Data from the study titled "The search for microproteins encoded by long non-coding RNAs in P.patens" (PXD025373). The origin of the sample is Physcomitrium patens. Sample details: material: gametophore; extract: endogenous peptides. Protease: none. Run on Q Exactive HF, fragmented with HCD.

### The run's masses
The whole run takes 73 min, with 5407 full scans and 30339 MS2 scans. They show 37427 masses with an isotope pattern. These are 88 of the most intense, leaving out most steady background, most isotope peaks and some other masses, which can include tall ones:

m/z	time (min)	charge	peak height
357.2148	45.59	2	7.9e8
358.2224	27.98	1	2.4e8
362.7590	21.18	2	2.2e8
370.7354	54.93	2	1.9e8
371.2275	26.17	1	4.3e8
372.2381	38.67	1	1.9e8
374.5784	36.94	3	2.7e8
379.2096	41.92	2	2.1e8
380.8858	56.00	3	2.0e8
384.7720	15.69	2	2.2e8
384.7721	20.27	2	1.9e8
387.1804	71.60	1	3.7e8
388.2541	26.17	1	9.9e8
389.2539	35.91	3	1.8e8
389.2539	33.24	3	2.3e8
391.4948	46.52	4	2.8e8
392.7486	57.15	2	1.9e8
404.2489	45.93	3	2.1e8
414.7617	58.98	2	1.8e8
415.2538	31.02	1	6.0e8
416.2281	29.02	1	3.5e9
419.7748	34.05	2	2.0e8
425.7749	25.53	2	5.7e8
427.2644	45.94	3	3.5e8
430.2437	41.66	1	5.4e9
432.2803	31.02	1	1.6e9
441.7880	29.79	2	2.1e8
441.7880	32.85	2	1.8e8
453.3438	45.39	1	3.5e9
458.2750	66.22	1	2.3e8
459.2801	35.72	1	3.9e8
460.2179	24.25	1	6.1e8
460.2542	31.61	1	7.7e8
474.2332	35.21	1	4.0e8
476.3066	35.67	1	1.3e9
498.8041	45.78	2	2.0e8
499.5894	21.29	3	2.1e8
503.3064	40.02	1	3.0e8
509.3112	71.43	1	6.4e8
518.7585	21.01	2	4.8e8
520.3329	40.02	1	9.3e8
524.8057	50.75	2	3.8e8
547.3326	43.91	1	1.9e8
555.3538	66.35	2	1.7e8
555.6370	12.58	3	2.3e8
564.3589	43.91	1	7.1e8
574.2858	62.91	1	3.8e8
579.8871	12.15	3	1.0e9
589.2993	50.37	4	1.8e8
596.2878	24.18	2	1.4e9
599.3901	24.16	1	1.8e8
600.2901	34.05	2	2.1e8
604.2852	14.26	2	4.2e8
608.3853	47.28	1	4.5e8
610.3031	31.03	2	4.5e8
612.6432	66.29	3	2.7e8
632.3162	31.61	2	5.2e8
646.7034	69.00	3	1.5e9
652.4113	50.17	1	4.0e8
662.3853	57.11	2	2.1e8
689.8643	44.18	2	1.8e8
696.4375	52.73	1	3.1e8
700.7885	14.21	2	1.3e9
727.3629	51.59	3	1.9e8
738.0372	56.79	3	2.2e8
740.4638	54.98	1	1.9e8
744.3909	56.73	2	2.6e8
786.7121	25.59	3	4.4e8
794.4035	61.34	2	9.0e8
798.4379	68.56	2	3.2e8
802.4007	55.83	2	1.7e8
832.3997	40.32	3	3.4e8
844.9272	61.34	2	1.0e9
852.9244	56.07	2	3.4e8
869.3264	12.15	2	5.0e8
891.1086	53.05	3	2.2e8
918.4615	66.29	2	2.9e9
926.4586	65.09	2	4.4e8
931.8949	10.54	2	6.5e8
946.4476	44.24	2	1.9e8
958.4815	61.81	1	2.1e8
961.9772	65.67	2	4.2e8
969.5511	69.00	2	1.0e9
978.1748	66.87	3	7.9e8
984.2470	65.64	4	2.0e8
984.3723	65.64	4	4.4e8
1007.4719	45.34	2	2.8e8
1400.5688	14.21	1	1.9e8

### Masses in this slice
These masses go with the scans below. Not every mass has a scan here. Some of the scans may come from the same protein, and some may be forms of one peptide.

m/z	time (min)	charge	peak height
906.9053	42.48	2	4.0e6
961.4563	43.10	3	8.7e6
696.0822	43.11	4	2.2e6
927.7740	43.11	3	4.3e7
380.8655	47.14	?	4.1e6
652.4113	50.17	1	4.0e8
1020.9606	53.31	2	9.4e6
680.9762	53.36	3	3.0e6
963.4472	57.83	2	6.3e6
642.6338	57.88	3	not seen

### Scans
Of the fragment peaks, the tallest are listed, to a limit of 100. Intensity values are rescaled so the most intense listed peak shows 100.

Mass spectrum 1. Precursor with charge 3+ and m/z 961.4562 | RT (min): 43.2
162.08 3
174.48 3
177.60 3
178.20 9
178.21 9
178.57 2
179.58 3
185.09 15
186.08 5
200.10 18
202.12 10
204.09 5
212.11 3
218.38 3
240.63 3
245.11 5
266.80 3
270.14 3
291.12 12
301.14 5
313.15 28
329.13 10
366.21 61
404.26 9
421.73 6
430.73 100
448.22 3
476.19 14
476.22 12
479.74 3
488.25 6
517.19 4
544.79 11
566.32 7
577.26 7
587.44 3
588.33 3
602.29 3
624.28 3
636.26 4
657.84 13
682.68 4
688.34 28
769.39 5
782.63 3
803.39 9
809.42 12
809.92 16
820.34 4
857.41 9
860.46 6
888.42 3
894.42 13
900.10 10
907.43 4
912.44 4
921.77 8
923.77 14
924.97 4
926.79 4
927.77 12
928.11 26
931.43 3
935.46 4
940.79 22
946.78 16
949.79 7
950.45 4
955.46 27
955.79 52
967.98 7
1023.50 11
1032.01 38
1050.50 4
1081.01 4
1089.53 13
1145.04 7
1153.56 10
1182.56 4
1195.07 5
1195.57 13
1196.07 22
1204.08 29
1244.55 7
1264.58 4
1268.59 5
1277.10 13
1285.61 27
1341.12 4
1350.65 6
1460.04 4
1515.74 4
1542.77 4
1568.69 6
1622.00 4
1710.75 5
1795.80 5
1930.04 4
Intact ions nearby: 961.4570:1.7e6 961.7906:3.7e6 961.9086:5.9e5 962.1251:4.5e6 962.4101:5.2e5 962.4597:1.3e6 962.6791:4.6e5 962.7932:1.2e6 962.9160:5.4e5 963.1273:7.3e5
Annotated peaks: 430.73: y7^2, 366.21: y6^2, 955.79: p-NH3^3, 1032.01: y17^2, 1204.08: y20^2, 313.15: b3, 1285.61: y21^2, 955.46: p-H2O^3, 1196.07: y20-NH3^2 isotope, 200.10: internal AQ, 809.92: y13^2 isotope, 185.09: b2, 923.77: y23^3, 1277.10: y21-NH3^2, 1089.53: y18^2, 1195.57: y20-NH3^2, 657.84: y11^2, 476.22: b4, 809.42: y13^2, 544.79: y9^2, 1023.50: y17-NH3^2, 900.10: y22^3, 1153.56: y19^2, 857.41: y21^3, 967.98: y16^2, 1145.04: y19-NH3^2, 577.26: b5, 1568.69: b13, 488.25: y8^2, 421.73: y7-H2O^2, 860.46: y7, 1195.07: y20-H2O^2, 1081.01: y18-NH3^2, 1341.12: y22-NH3^2, 820.34: b7, 479.74: y8-NH3^2, 448.22: a4
What it could be:
- [Acetyl]-AAQYTQDQSTEFRPELDEPRRTTT - 0.99
Source protein: Dehydrin (LOC112282923, A9U2L3)

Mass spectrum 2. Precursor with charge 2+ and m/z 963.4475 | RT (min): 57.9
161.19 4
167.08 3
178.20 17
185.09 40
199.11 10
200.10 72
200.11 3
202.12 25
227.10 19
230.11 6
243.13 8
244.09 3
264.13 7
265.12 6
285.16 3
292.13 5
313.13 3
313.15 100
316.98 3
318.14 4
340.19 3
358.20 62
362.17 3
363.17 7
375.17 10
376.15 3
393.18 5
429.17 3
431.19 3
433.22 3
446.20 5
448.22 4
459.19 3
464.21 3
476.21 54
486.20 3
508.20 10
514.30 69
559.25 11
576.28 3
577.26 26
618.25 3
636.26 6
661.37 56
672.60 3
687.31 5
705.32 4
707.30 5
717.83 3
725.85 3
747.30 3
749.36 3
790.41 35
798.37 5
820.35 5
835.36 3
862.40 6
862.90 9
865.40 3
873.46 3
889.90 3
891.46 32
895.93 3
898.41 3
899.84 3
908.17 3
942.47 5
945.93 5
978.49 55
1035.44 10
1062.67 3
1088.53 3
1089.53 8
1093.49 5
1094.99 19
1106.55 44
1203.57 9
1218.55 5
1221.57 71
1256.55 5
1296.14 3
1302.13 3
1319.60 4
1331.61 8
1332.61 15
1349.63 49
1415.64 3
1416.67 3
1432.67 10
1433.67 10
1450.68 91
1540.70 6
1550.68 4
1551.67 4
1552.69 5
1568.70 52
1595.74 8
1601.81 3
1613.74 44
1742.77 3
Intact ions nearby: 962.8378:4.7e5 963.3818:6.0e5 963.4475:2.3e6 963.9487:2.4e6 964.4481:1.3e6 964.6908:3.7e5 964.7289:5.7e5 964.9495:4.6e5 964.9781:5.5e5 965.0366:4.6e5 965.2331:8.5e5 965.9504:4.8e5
Relative to scan 1, the neutral mass is about 956.47 Da lighter. Recurring here: scan 1's b2, b3, b4, b5, b7 and b13. Shifted by that mass, divided by the ion's charge: scan 1's y20^2 to 725.85 (y12^2 here).
Annotated peaks: 313.15: b3, 1450.68: y12, 200.10: internal AQ, 1221.57: y10, 514.30: y4, 358.20: y3, 661.37: y5, 978.49: y8, 476.21: b4, 1568.70: b13, 1349.63: y11, 1613.74: y13, 1106.55: y9, 185.09: b2, 790.41: y6, 891.46: y7, 577.26: b5, 202.12: internal TQ-CO, 227.10: internal PE, 1332.61: y11-NH3, 559.25: b5-H2O, 1433.67: y12-H2O isotope, 199.11: internal PE-CO, 508.20: internal YTQD, 1432.67: y12-H2O, 375.17: internal QYT-H2O, 1035.44: b9, 862.90: y14-NH3^2, 1203.57: y10-H2O, 1089.53: y9-NH3, 1595.74: y13-H2O, 243.13: y2-H2O, 1331.61: y11-H2O, 363.17: internal AQY, 264.13: internal QY-CO, 265.12: internal YT, 230.11: internal TQ, 862.40: y14-H2O^2, 1540.70: a13, 798.37: y13-H2O^2, 820.35: b7, 393.18: internal QYT, 292.13: internal QY, 687.31: b6-H2O, 1551.67: b13-NH3, 705.32: b6, 1550.68: b13-H2O, 448.22: a4, 340.19: y3-H2O, 898.41: y15-NH3^2, 725.85: y12^2, 459.19: b4-NH3, 1088.53: y9-H2O, 464.21: internal AQYT, 433.22: internal EFR, 285.16: a3, 244.09: internal QD, 167.08: b2-H2O
What it could be:
- [Acetyl]-AAQYTQDQSTEFRPEL - 0.99
Source protein: Dehydrin (LOC112282923, A9U2L3)

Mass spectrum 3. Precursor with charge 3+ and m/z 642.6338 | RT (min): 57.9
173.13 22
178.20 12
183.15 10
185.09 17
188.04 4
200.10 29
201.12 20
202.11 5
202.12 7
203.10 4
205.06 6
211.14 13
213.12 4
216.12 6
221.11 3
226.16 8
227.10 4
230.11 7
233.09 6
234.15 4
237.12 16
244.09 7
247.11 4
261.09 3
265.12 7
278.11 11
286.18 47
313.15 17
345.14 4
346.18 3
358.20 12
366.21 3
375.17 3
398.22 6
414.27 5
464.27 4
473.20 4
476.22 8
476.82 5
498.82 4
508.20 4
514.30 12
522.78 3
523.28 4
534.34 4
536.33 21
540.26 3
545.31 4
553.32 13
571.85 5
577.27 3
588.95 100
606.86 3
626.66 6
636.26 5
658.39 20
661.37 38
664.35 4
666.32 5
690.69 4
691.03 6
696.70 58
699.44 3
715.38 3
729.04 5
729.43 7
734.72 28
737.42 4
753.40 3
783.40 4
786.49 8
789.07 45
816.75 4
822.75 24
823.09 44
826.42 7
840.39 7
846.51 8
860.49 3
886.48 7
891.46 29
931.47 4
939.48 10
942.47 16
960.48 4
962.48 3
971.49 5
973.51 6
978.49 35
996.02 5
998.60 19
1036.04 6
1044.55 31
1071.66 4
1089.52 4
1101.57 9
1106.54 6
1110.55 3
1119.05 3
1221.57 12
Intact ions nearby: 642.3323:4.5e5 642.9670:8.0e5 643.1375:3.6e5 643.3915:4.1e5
The same neutral mass as scan 2, at another charge and at about the same time. Recurring here: that scan's b5, y3, y4, y5, y7, y8, y9 and y10.
Annotated peaks: 661.37: y5, 978.49: y8, 891.46: y7, 313.15: b3, 185.09: b2, 514.30: y4, 358.20: y3, 1221.57: y10, 476.22: b4, 1106.54: y9, 666.32: y11-H2O^2, 960.48: y8-H2O, 1089.52: y9-NH3, 577.27: b5
What it could be:
- [Acetyl]-AAQYTQDQSTEFRPEL - 0.99
Source protein: Dehydrin (LOC112282923, A9U2L3)

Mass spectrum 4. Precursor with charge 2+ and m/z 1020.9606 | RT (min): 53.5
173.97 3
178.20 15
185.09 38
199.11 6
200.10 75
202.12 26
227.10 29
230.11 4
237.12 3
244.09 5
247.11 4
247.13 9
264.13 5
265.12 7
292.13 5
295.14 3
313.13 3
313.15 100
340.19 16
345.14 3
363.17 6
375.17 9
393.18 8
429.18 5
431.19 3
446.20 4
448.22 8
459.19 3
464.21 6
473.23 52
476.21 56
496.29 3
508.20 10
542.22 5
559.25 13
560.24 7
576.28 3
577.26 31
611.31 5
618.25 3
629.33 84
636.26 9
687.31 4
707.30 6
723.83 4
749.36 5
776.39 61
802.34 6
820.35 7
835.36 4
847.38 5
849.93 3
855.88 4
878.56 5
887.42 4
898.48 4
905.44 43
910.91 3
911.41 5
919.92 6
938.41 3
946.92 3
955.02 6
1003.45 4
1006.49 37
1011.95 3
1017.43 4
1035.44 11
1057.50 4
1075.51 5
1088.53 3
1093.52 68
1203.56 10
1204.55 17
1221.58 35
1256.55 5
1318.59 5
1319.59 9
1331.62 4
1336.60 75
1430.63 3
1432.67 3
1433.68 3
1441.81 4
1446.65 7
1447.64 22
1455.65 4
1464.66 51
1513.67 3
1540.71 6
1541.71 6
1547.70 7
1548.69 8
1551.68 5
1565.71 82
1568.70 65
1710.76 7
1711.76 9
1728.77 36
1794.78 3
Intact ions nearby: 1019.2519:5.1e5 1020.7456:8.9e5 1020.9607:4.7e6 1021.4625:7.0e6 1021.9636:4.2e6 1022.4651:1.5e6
Against scan 2, this peptide measures about 115.03 Da heavier. Shared peaks include scan 2's b2, b3, b4, b5, b7, b9 and b13. Shifted by that mass: scan 2's y3 to 473.23 (y4 here), y4 to 629.33 (y5 here), y5 to 776.39 (y6 here), y6 to 905.44 (y7 here), y7 to 1006.49 (y8 here).
Annotated peaks: 313.15: b3, 629.33: y5, 1565.71: y13, 1336.60: y11, 200.10: internal AQ, 1093.52: y9, 1568.70: b13, 776.39: y6, 476.21: b4, 473.23: y4, 1464.66: y12, 905.44: y7, 185.09: b2, 1006.49: y8, 1728.77: y14, 1221.58: y10, 577.26: b5, 227.10: internal PE, 202.12: internal TQ-CO, 1447.64: y12-NH3, 1204.55: y10-NH3, 340.19: internal PEL, 559.25: b5-H2O, 1035.44: b9, 1203.56: y10-H2O, 508.20: internal YTQD, 1319.59: y11-NH3, 375.17: internal QYT-H2O, 247.13: y2, 1711.76: y14-NH3, 448.22: a4, 393.18: internal QYT, 1548.69: y13-NH3, 1446.65: y12-H2O, 560.24: b5-NH3, 1547.70: y13-H2O, 1710.76: y14-H2O, 820.35: b7, 265.12: internal YT, 919.92: y15-H2O^2, 1541.71: a13 isotope, 464.21: internal AQYT, 1540.71: a13, 363.17: internal AQY, 802.34: b7-H2O, 199.11: internal PE-CO, 1318.59: y11-H2O, 264.13: internal QY-CO, 1075.51: y9-H2O, 292.13: internal QY, 244.09: internal QD, 1551.68: b13-NH3, 611.31: y5-H2O, 230.11: internal TQ, 887.42: y7-H2O, 855.88: y14-H2O^2, 687.31: b6-H2O, 247.11: internal YT-H2O, 1017.43: b9-H2O, 723.83: y12-H2O^2, 459.19: b4-NH3, 496.29: internal RPEL, 345.14: internal TQD, 1011.95: p-H2O^2, 1794.78: b15, 237.12: internal YT-CO, 295.14: b3-H2O
What it could be:
- [Acetyl]-AAQYTQDQSTEFRPELD - 0.99
Source protein: Dehydrin (LOC112282923, A9U2L3)

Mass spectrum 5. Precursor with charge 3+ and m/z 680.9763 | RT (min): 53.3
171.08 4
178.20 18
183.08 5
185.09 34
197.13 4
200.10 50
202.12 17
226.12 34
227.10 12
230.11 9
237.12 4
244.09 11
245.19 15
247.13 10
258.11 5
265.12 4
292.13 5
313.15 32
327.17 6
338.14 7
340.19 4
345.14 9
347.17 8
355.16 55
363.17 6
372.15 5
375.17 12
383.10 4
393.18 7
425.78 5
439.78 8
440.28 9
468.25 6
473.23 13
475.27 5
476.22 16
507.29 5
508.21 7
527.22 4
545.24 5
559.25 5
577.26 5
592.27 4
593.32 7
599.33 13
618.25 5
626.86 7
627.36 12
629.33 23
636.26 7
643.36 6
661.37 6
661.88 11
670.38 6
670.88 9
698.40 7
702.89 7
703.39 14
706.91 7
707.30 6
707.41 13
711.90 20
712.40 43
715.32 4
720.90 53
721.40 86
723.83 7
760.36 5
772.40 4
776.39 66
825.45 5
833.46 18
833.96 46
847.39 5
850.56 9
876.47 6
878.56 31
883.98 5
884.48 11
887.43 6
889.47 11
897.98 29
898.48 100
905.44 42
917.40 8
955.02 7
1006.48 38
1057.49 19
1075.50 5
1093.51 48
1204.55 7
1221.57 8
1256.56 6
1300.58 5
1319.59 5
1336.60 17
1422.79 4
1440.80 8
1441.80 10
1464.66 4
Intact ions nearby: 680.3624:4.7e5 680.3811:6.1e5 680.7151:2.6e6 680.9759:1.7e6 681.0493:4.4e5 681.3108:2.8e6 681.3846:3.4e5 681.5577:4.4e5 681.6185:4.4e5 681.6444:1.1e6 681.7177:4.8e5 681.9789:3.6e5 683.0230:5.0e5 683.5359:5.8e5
The same neutral mass as scan 4, at another charge and at about the same time. Recurring here: scan 4's y5, y6, y7, y8, y9, y10, y11 and y12.
Annotated peaks: 776.39: y6, 1093.51: y9, 905.44: y7, 1006.48: y8, 185.09: b2, 313.15: b3, 629.33: y5, 1336.60: y11, 476.22: b4, 473.23: y4, 375.17: internal QYT-H2O, 247.13: y2, 345.14: internal TQD, 1221.57: y10, 508.21: internal YTQD, 723.83: y12-H2O^2, 1204.55: y10-NH3, 393.18: internal QYT, 887.43: y7-H2O, 363.17: internal AQY, 577.26: b5, 1319.59: y11-NH3, 559.25: b5-H2O, 1075.50: y9-H2O, 372.15: internal QDQ, 340.19: internal PEL, 1464.66: y12
What it could be:
- [Acetyl]-AAQYTQDQSTEFRPELD - 0.99
Source protein: Dehydrin (LOC112282923, A9U2L3)

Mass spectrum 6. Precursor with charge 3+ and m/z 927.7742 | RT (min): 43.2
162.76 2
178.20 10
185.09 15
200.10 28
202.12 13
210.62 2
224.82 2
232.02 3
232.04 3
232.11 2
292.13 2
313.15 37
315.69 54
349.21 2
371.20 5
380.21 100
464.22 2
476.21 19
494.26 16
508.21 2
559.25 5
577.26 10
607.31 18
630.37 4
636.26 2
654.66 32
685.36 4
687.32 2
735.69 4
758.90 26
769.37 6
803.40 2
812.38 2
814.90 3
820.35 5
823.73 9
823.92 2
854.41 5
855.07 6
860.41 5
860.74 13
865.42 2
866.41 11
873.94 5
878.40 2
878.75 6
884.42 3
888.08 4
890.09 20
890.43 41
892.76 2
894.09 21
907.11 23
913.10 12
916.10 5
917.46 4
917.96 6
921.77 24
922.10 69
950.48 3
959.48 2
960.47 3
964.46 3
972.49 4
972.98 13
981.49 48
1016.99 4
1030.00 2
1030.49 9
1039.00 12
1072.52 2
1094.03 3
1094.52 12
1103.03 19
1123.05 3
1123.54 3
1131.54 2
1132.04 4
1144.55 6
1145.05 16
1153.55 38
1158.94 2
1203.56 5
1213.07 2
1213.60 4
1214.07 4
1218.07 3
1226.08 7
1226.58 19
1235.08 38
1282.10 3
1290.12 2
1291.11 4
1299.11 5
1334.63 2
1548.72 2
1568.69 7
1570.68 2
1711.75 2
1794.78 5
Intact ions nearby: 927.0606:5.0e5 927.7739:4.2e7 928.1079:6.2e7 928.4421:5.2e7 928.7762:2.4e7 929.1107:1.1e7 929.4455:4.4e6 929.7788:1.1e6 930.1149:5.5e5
Relative to scan 1, this peptide measures about 101.05 Da lighter. Shared peaks include scan 1's b2, b3, b4, b5, b7 and b13. Shifted by that mass, divided by the ion's charge: that scan's y6^2 to 315.69 (y5^2 here), y7^2 to 380.21 (y6^2 here), y9^2 to 494.26 (y8^2 here), y11^2 to 607.31 (y10^2 here), y13^2 to 758.90 (y12^2 here).
Annotated peaks: 380.21: y6^2, 922.10: p-NH3^3, 315.69: y5^2, 981.49: y16^2, 890.43: y22^3 isotope, 1235.08: y20^2, 1153.55: y19^2, 313.15: b3, 200.10: internal AQ, 758.90: y12^2, 921.77: p-H2O^3, 890.09: y22^3, 476.21: b4, 1103.03: y18^2, 1226.58: y20-NH3^2, 607.31: y10^2, 494.26: y8^2, 1145.05: y19-NH3^2, 185.09: b2, 972.98: y16-NH3^2, 1039.00: y17^2, 1094.52: y18-NH3^2, 866.41: y21^3, 577.26: b5, 1030.49: y17-NH3^2, 823.73: y20^3, 1226.08: y20-H2O^2, 1568.69: b13, 917.96: y15^2 isotope, 1144.55: y19-H2O^2, 820.35: b7, 1794.78: b15, 371.20: y6-H2O^2, 873.94: y14^2, 1299.11: y21^2, 559.25: b5-H2O, 917.46: y15^2, 630.37: y5, 972.49: y16-H2O^2, 685.36: y11^2, 814.90: y13-NH3^2, 1094.03: y18-H2O^2, 1334.63: y22^2, 1290.12: y21-H2O^2, 508.21: internal YTQD, 292.13: internal QY, 1030.00: y17-H2O^2, 865.42: y14-NH3^2, 464.22: internal AQYT
What it could be:
- [Acetyl]-AAQYTQDQSTEFRPELDEPRRTT - 0.99
Source protein: Dehydrin (LOC112282923, A9U2L3)

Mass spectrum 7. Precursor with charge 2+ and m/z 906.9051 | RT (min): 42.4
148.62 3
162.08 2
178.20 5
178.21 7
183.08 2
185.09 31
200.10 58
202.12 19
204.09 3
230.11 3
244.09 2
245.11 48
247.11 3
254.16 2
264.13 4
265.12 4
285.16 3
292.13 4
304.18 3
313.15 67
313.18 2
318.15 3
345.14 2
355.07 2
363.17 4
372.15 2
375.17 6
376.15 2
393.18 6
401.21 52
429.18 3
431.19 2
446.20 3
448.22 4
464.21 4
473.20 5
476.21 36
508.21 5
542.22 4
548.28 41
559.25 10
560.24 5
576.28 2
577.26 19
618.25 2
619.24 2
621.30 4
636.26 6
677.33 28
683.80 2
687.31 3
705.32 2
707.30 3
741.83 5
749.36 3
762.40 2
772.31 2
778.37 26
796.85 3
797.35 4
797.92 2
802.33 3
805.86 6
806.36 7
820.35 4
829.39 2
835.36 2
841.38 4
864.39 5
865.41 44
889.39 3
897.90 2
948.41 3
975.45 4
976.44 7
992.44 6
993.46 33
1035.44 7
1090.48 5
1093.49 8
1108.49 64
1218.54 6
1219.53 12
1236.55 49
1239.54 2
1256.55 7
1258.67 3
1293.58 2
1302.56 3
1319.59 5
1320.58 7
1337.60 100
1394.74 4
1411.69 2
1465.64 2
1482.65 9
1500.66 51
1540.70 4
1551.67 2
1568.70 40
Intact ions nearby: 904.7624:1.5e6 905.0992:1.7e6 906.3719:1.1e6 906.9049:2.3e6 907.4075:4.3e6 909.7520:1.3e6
Against scan 3, this peptide measures about 113.08 Da lighter. Shared peaks include scan 3's b2, b3, b4 and b5. Moved by the same mass: scan 3's y3 to 245.11 (y2 here), y4 to 401.21 (y3 here), y5 to 548.28 (y4 here), y7 to 778.37 (y6 here), y8 to 865.41 (y7 here).
Annotated peaks: 1337.60: y11, 313.15: b3, 1108.49: y9, 200.10: internal AQ, 401.21: y3, 1500.66: y12, 1236.55: y10, 245.11: y2, 865.41: y7, 548.28: y4, 1568.70: b13, 476.21: b4, 993.46: y8, 185.09: b2, 677.33: y5, 778.37: y6, 577.26: b5, 202.12: internal TQ-CO, 1219.53: y10-NH3, 559.25: b5-H2O, 1482.65: y12-H2O, 806.36: y13-NH3^2, 976.44: y8-NH3, 1320.58: y11-NH3, 1035.44: b9, 805.86: y13-H2O^2, 393.18: internal QYT, 375.17: internal QYT-H2O, 1218.54: y10-H2O, 741.83: y12-H2O^2, 1319.59: y11-H2O, 560.24: b5-NH3, 508.21: internal YTQD, 473.20: internal TQDQ, 1090.48: y9-H2O, 448.22: a4, 363.17: internal AQY, 265.12: internal YT, 1540.70: a13, 975.45: y8-H2O, 264.13: internal QY-CO, 292.13: internal QY, 820.35: b7, 841.38: y14-H2O^2, 464.21: internal AQYT, 687.31: b6-H2O, 230.11: internal TQ, 948.41: b8, 285.16: a3, 304.18: internal FR, 802.33: b7-H2O, 247.11: internal YT-H2O, 1551.67: b13-NH3, 254.16: internal RP, 244.09: internal QD, 345.14: internal TQD, 897.90: p-H2O^2, 705.32: b6, 372.15: internal QDQ
What it could be:
- [Acetyl]-AAQYTQDQSTEFRPE - 0.99
Source protein: Dehydrin (LOC112282923, A9U2L3)

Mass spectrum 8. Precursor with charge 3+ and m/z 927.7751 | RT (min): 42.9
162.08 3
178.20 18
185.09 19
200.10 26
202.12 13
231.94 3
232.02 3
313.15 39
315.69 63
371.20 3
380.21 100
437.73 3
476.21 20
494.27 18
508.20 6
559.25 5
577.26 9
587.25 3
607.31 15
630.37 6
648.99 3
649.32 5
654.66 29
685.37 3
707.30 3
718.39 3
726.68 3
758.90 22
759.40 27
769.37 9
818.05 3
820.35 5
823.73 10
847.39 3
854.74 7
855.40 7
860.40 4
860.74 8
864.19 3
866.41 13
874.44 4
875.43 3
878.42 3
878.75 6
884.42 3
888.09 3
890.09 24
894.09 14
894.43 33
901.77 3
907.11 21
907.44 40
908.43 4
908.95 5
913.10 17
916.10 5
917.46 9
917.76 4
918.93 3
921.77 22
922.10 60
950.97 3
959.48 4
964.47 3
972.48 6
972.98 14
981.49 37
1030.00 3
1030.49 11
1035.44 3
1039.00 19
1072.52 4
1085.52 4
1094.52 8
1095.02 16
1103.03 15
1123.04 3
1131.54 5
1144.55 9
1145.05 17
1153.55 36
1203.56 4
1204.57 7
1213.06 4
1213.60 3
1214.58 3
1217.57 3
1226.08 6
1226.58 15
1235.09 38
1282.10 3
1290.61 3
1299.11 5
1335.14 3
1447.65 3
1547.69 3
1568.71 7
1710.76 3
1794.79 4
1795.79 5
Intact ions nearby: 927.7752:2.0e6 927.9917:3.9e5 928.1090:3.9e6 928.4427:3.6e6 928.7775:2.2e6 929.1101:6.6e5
The same precursor as scan 6 and at about the same time. Recurring here: scan 6's y17^2, y18^2, y19^2, y20^2, y20^3, y21^2, y21^3 and y22^3.
Annotated peaks: 380.21: y6^2, 315.69: y5^2, 922.10: p-NH3^3, 313.15: b3, 1235.09: y20^2, 981.49: y16^2, 1153.55: y19^2, 759.40: y6, 200.10: internal AQ, 890.09: y22^3, 921.77: p-H2O^3, 758.90: y12^2, 476.21: b4, 1039.00: y17^2, 185.09: b2, 494.27: y8^2, 1145.05: y19-NH3^2, 1095.02: y18-NH3^2 isotope, 1226.58: y20-NH3^2, 1103.03: y18^2, 607.31: y10^2, 972.98: y16-NH3^2, 866.41: y21^3, 1030.49: y17-NH3^2, 823.73: y20^3, 917.46: y15^2, 1144.55: y19-H2O^2, 577.26: b5, 1094.52: y18-NH3^2, 1568.71: b13, 972.48: y16-H2O^2, 630.37: y5, 508.20: internal YTQD, 1226.08: y20-H2O^2, 908.95: y15-NH3^2, 820.35: b7, 1299.11: y21^2, 1795.79: b15 isotope, 559.25: b5-H2O, 1794.79: b15, 874.44: y7, 371.20: y6-H2O^2, 437.73: y7^2, 1290.61: y21-NH3^2, 1030.00: y17-H2O^2, 1035.44: b9, 685.37: y11^2
What it could be:
- [Acetyl]-AAQYTQDQSTEFRPELDEPRRTT - 0.99
Source protein: Dehydrin (LOC112282923, A9U2L3)

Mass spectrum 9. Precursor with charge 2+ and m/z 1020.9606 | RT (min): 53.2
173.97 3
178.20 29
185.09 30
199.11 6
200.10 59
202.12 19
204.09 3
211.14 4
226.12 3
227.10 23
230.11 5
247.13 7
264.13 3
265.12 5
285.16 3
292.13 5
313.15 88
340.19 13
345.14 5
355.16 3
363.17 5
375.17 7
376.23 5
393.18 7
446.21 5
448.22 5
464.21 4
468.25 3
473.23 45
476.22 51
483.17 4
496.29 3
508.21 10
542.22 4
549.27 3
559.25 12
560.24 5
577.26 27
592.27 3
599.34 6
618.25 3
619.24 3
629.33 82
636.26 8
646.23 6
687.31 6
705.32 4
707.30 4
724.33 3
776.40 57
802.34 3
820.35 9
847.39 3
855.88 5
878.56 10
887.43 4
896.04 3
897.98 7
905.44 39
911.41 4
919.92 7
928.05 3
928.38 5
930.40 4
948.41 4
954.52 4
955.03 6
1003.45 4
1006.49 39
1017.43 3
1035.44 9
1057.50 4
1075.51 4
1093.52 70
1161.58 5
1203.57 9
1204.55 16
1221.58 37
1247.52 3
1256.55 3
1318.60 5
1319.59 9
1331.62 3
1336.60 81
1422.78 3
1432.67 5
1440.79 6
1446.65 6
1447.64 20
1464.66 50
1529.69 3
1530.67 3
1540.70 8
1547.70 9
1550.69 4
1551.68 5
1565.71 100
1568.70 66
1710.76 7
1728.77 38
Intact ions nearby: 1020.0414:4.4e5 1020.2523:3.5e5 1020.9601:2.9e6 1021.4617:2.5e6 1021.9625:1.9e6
Same precursor as scan 4 and at about the same time. Shared peaks include that scan's y7, y8, y9, y10, y11, y12, y13 and y14.
Annotated peaks: 1565.71: y13, 313.15: b3, 629.33: y5, 1336.60: y11, 1093.52: y9, 1568.70: b13, 200.10: internal AQ, 776.40: y6, 476.22: b4, 1464.66: y12, 473.23: y4, 1006.49: y8, 905.44: y7, 1728.77: y14, 1221.58: y10, 185.09: b2, 577.26: b5, 227.10: internal PE, 1447.64: y12-NH3, 202.12: internal TQ-CO, 1204.55: y10-NH3, 340.19: internal PEL, 559.25: b5-H2O, 508.21: internal YTQD, 1035.44: b9, 1547.70: y13-H2O, 820.35: b7, 1319.59: y11-NH3, 1203.57: y10-H2O, 1540.70: a13, 1710.76: y14-H2O, 919.92: y15-H2O^2, 247.13: y2, 393.18: internal QYT, 375.17: internal QYT-H2O, 1446.65: y12-H2O, 687.31: b6-H2O, 199.11: internal PE-CO, 230.11: internal TQ, 448.22: a4, 560.24: b5-NH3, 363.17: internal AQY, 1551.68: b13-NH3, 292.13: internal QY, 345.14: internal TQD, 855.88: y14-H2O^2, 1318.60: y11-H2O, 265.12: internal YT, 464.21: internal AQYT, 1075.51: y9-H2O, 887.43: y7-H2O, 705.32: b6, 930.40: b8-H2O, 948.41: b8, 1550.69: b13-H2O, 264.13: internal QY-CO, 1017.43: b9-H2O, 496.29: internal RPEL, 802.34: b7-H2O, 1247.52: b11-H2O, 724.33: y12-NH3^2, 285.16: a3, 549.27: a5
What it could be:
- [Acetyl]-AAQYTQDQSTEFRPELD - 0.99
Source protein: Dehydrin (LOC112282923, A9U2L3)

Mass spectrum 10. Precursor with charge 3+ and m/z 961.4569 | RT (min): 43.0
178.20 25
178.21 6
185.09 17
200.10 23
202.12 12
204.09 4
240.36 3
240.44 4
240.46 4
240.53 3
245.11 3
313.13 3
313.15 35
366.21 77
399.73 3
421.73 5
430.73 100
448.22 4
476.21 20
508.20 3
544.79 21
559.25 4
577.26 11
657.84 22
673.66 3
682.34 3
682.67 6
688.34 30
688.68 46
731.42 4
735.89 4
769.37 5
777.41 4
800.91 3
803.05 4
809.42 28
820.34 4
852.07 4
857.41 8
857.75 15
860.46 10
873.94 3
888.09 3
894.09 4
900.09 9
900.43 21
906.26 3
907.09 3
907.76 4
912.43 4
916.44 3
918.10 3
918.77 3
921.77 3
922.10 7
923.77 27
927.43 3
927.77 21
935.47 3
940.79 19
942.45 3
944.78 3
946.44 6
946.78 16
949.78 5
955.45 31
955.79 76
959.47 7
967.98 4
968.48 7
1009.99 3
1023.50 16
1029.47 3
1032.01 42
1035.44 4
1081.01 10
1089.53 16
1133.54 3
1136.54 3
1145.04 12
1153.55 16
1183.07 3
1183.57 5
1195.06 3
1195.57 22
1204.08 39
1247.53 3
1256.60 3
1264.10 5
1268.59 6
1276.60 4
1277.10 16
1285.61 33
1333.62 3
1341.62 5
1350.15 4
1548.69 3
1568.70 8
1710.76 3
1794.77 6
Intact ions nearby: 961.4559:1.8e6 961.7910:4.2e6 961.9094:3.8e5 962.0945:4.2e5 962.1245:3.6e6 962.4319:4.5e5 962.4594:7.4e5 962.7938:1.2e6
Same precursor as scan 1 and at about the same time. Shared peaks include that scan's y17^2, y18^2, y19^2, y20^2, y21^2, y21^3, y22^3 and y23^3.
Annotated peaks: 430.73: y7^2, 366.21: y6^2, 955.79: p-NH3^3, 1032.01: y17^2, 1204.08: y20^2, 313.15: b3, 1285.61: y21^2, 955.45: p-H2O^3, 809.42: y13^2, 923.77: y23^3, 200.10: internal AQ, 657.84: y11^2, 1195.57: y20-NH3^2, 900.43: y22^3 isotope, 544.79: y9^2, 476.21: b4, 185.09: b2, 1089.53: y18^2, 1023.50: y17-NH3^2, 1153.55: y19^2, 1277.10: y21-NH3^2, 857.75: y21^3 isotope, 1145.04: y19-NH3^2, 577.26: b5, 860.46: y7, 1081.01: y18-NH3^2, 900.09: y22^3, 1568.70: b13, 857.41: y21^3, 959.47: y16-NH3^2, 968.48: y16^2 isotope, 421.73: y7-H2O^2, 448.22: a4, 559.25: b5-H2O, 1276.60: y21-H2O^2, 967.98: y16^2, 1035.44: b9, 735.89: y12^2, 731.42: y6, 820.34: b7, 873.94: y14^2, 508.20: internal YTQD, 1247.53: b11-H2O, 1195.06: y20-H2O^2, 800.91: y13-NH3^2
What it could be:
- [Acetyl]-AAQYTQDQSTEFRPELDEPRRTTT - 0.99
Source protein: Dehydrin (LOC112282923, A9U2L3)

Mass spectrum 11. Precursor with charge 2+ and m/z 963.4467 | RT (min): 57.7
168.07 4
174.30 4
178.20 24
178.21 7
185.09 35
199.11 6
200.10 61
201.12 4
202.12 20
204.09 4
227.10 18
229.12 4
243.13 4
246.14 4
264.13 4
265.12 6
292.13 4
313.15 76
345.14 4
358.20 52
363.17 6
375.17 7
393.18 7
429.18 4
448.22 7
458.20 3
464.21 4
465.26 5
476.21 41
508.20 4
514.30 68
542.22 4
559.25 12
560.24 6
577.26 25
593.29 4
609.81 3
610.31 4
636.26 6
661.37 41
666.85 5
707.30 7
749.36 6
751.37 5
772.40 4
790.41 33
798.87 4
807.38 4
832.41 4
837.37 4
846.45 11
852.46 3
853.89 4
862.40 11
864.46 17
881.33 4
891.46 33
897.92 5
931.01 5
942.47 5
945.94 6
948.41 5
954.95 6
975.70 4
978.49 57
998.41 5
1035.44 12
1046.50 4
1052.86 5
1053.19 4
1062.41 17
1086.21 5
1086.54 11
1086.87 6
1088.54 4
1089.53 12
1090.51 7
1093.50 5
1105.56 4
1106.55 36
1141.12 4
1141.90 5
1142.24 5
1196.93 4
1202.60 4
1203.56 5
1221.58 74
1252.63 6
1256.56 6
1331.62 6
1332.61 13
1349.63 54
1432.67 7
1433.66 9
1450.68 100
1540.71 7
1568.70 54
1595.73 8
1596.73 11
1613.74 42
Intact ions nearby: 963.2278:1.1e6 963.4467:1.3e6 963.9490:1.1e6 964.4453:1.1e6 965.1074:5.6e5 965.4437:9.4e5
The same neutral mass as scan 3, in a different charge state and at about the same time. The peaks in common include scan 3's b5, y3, y4, y5, y7, y8, y9 and y10.
Annotated peaks: 1450.68: y12, 313.15: b3, 1221.58: y10, 514.30: y4, 200.10: internal AQ, 978.49: y8, 1568.70: b13, 1349.63: y11, 358.20: y3, 1613.74: y13, 476.21: b4, 661.37: y5, 1106.55: y9, 185.09: b2, 891.46: y7, 790.41: y6, 577.26: b5, 227.10: internal PE, 1332.61: y11-NH3, 1089.53: y9-NH3, 1035.44: b9, 559.25: b5-H2O, 1596.73: y13-NH3, 862.40: y14-H2O^2, 1433.66: y12-NH3, 1595.73: y13-H2O, 1432.67: y12-H2O, 448.22: a4, 393.18: internal QYT, 1540.71: a13, 375.17: internal QYT-H2O, 265.12: internal YT, 363.17: internal AQY, 560.24: b5-NH3, 1331.62: y11-H2O, 199.11: internal PE-CO, 1203.56: y10-H2O, 948.41: b8, 897.92: y15-H2O^2, 243.13: y2-H2O, 807.38: y13^2, 1088.54: y9-H2O, 772.40: y6-H2O, 292.13: internal QY, 464.21: internal AQYT, 345.14: internal TQD, 264.13: internal QY-CO, 508.20: internal YTQD, 458.20: b4-H2O
What it could be:
- [Acetyl]-AAQYTQDQSTEFRPEL - 0.99
Source protein: Dehydrin (LOC112282923, A9U2L3)

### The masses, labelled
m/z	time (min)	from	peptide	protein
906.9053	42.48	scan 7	[Acetyl]-AAQYTQDQSTEFRPE	Dehydrin (A9U2L3)
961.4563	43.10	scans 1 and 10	[Acetyl]-AAQYTQDQSTEFRPELDEPRRTTT	Dehydrin (A9U2L3)
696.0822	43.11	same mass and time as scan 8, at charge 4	[Acetyl]-AAQYTQDQSTEFRPELDEPRRTT	Dehydrin (A9U2L3)
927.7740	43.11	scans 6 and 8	[Acetyl]-AAQYTQDQSTEFRPELDEPRRTT	Dehydrin (A9U2L3)
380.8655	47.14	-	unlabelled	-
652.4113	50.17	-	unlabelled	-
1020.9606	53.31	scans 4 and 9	[Acetyl]-AAQYTQDQSTEFRPELD	Dehydrin (A9U2L3)
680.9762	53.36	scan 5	[Acetyl]-AAQYTQDQSTEFRPELD	Dehydrin (A9U2L3)
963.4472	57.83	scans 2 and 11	[Acetyl]-AAQYTQDQSTEFRPEL	Dehydrin (A9U2L3)
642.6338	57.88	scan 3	[Acetyl]-AAQYTQDQSTEFRPEL	Dehydrin (A9U2L3)

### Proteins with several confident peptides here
- Scans 1, 2, 3, 4, 5, 6, 7, 8, 9, 10 and 11: 5 peptides of Dehydrin (LOC112282923, A9U2L3). These scans cover residues 2-25 of its 290 residues.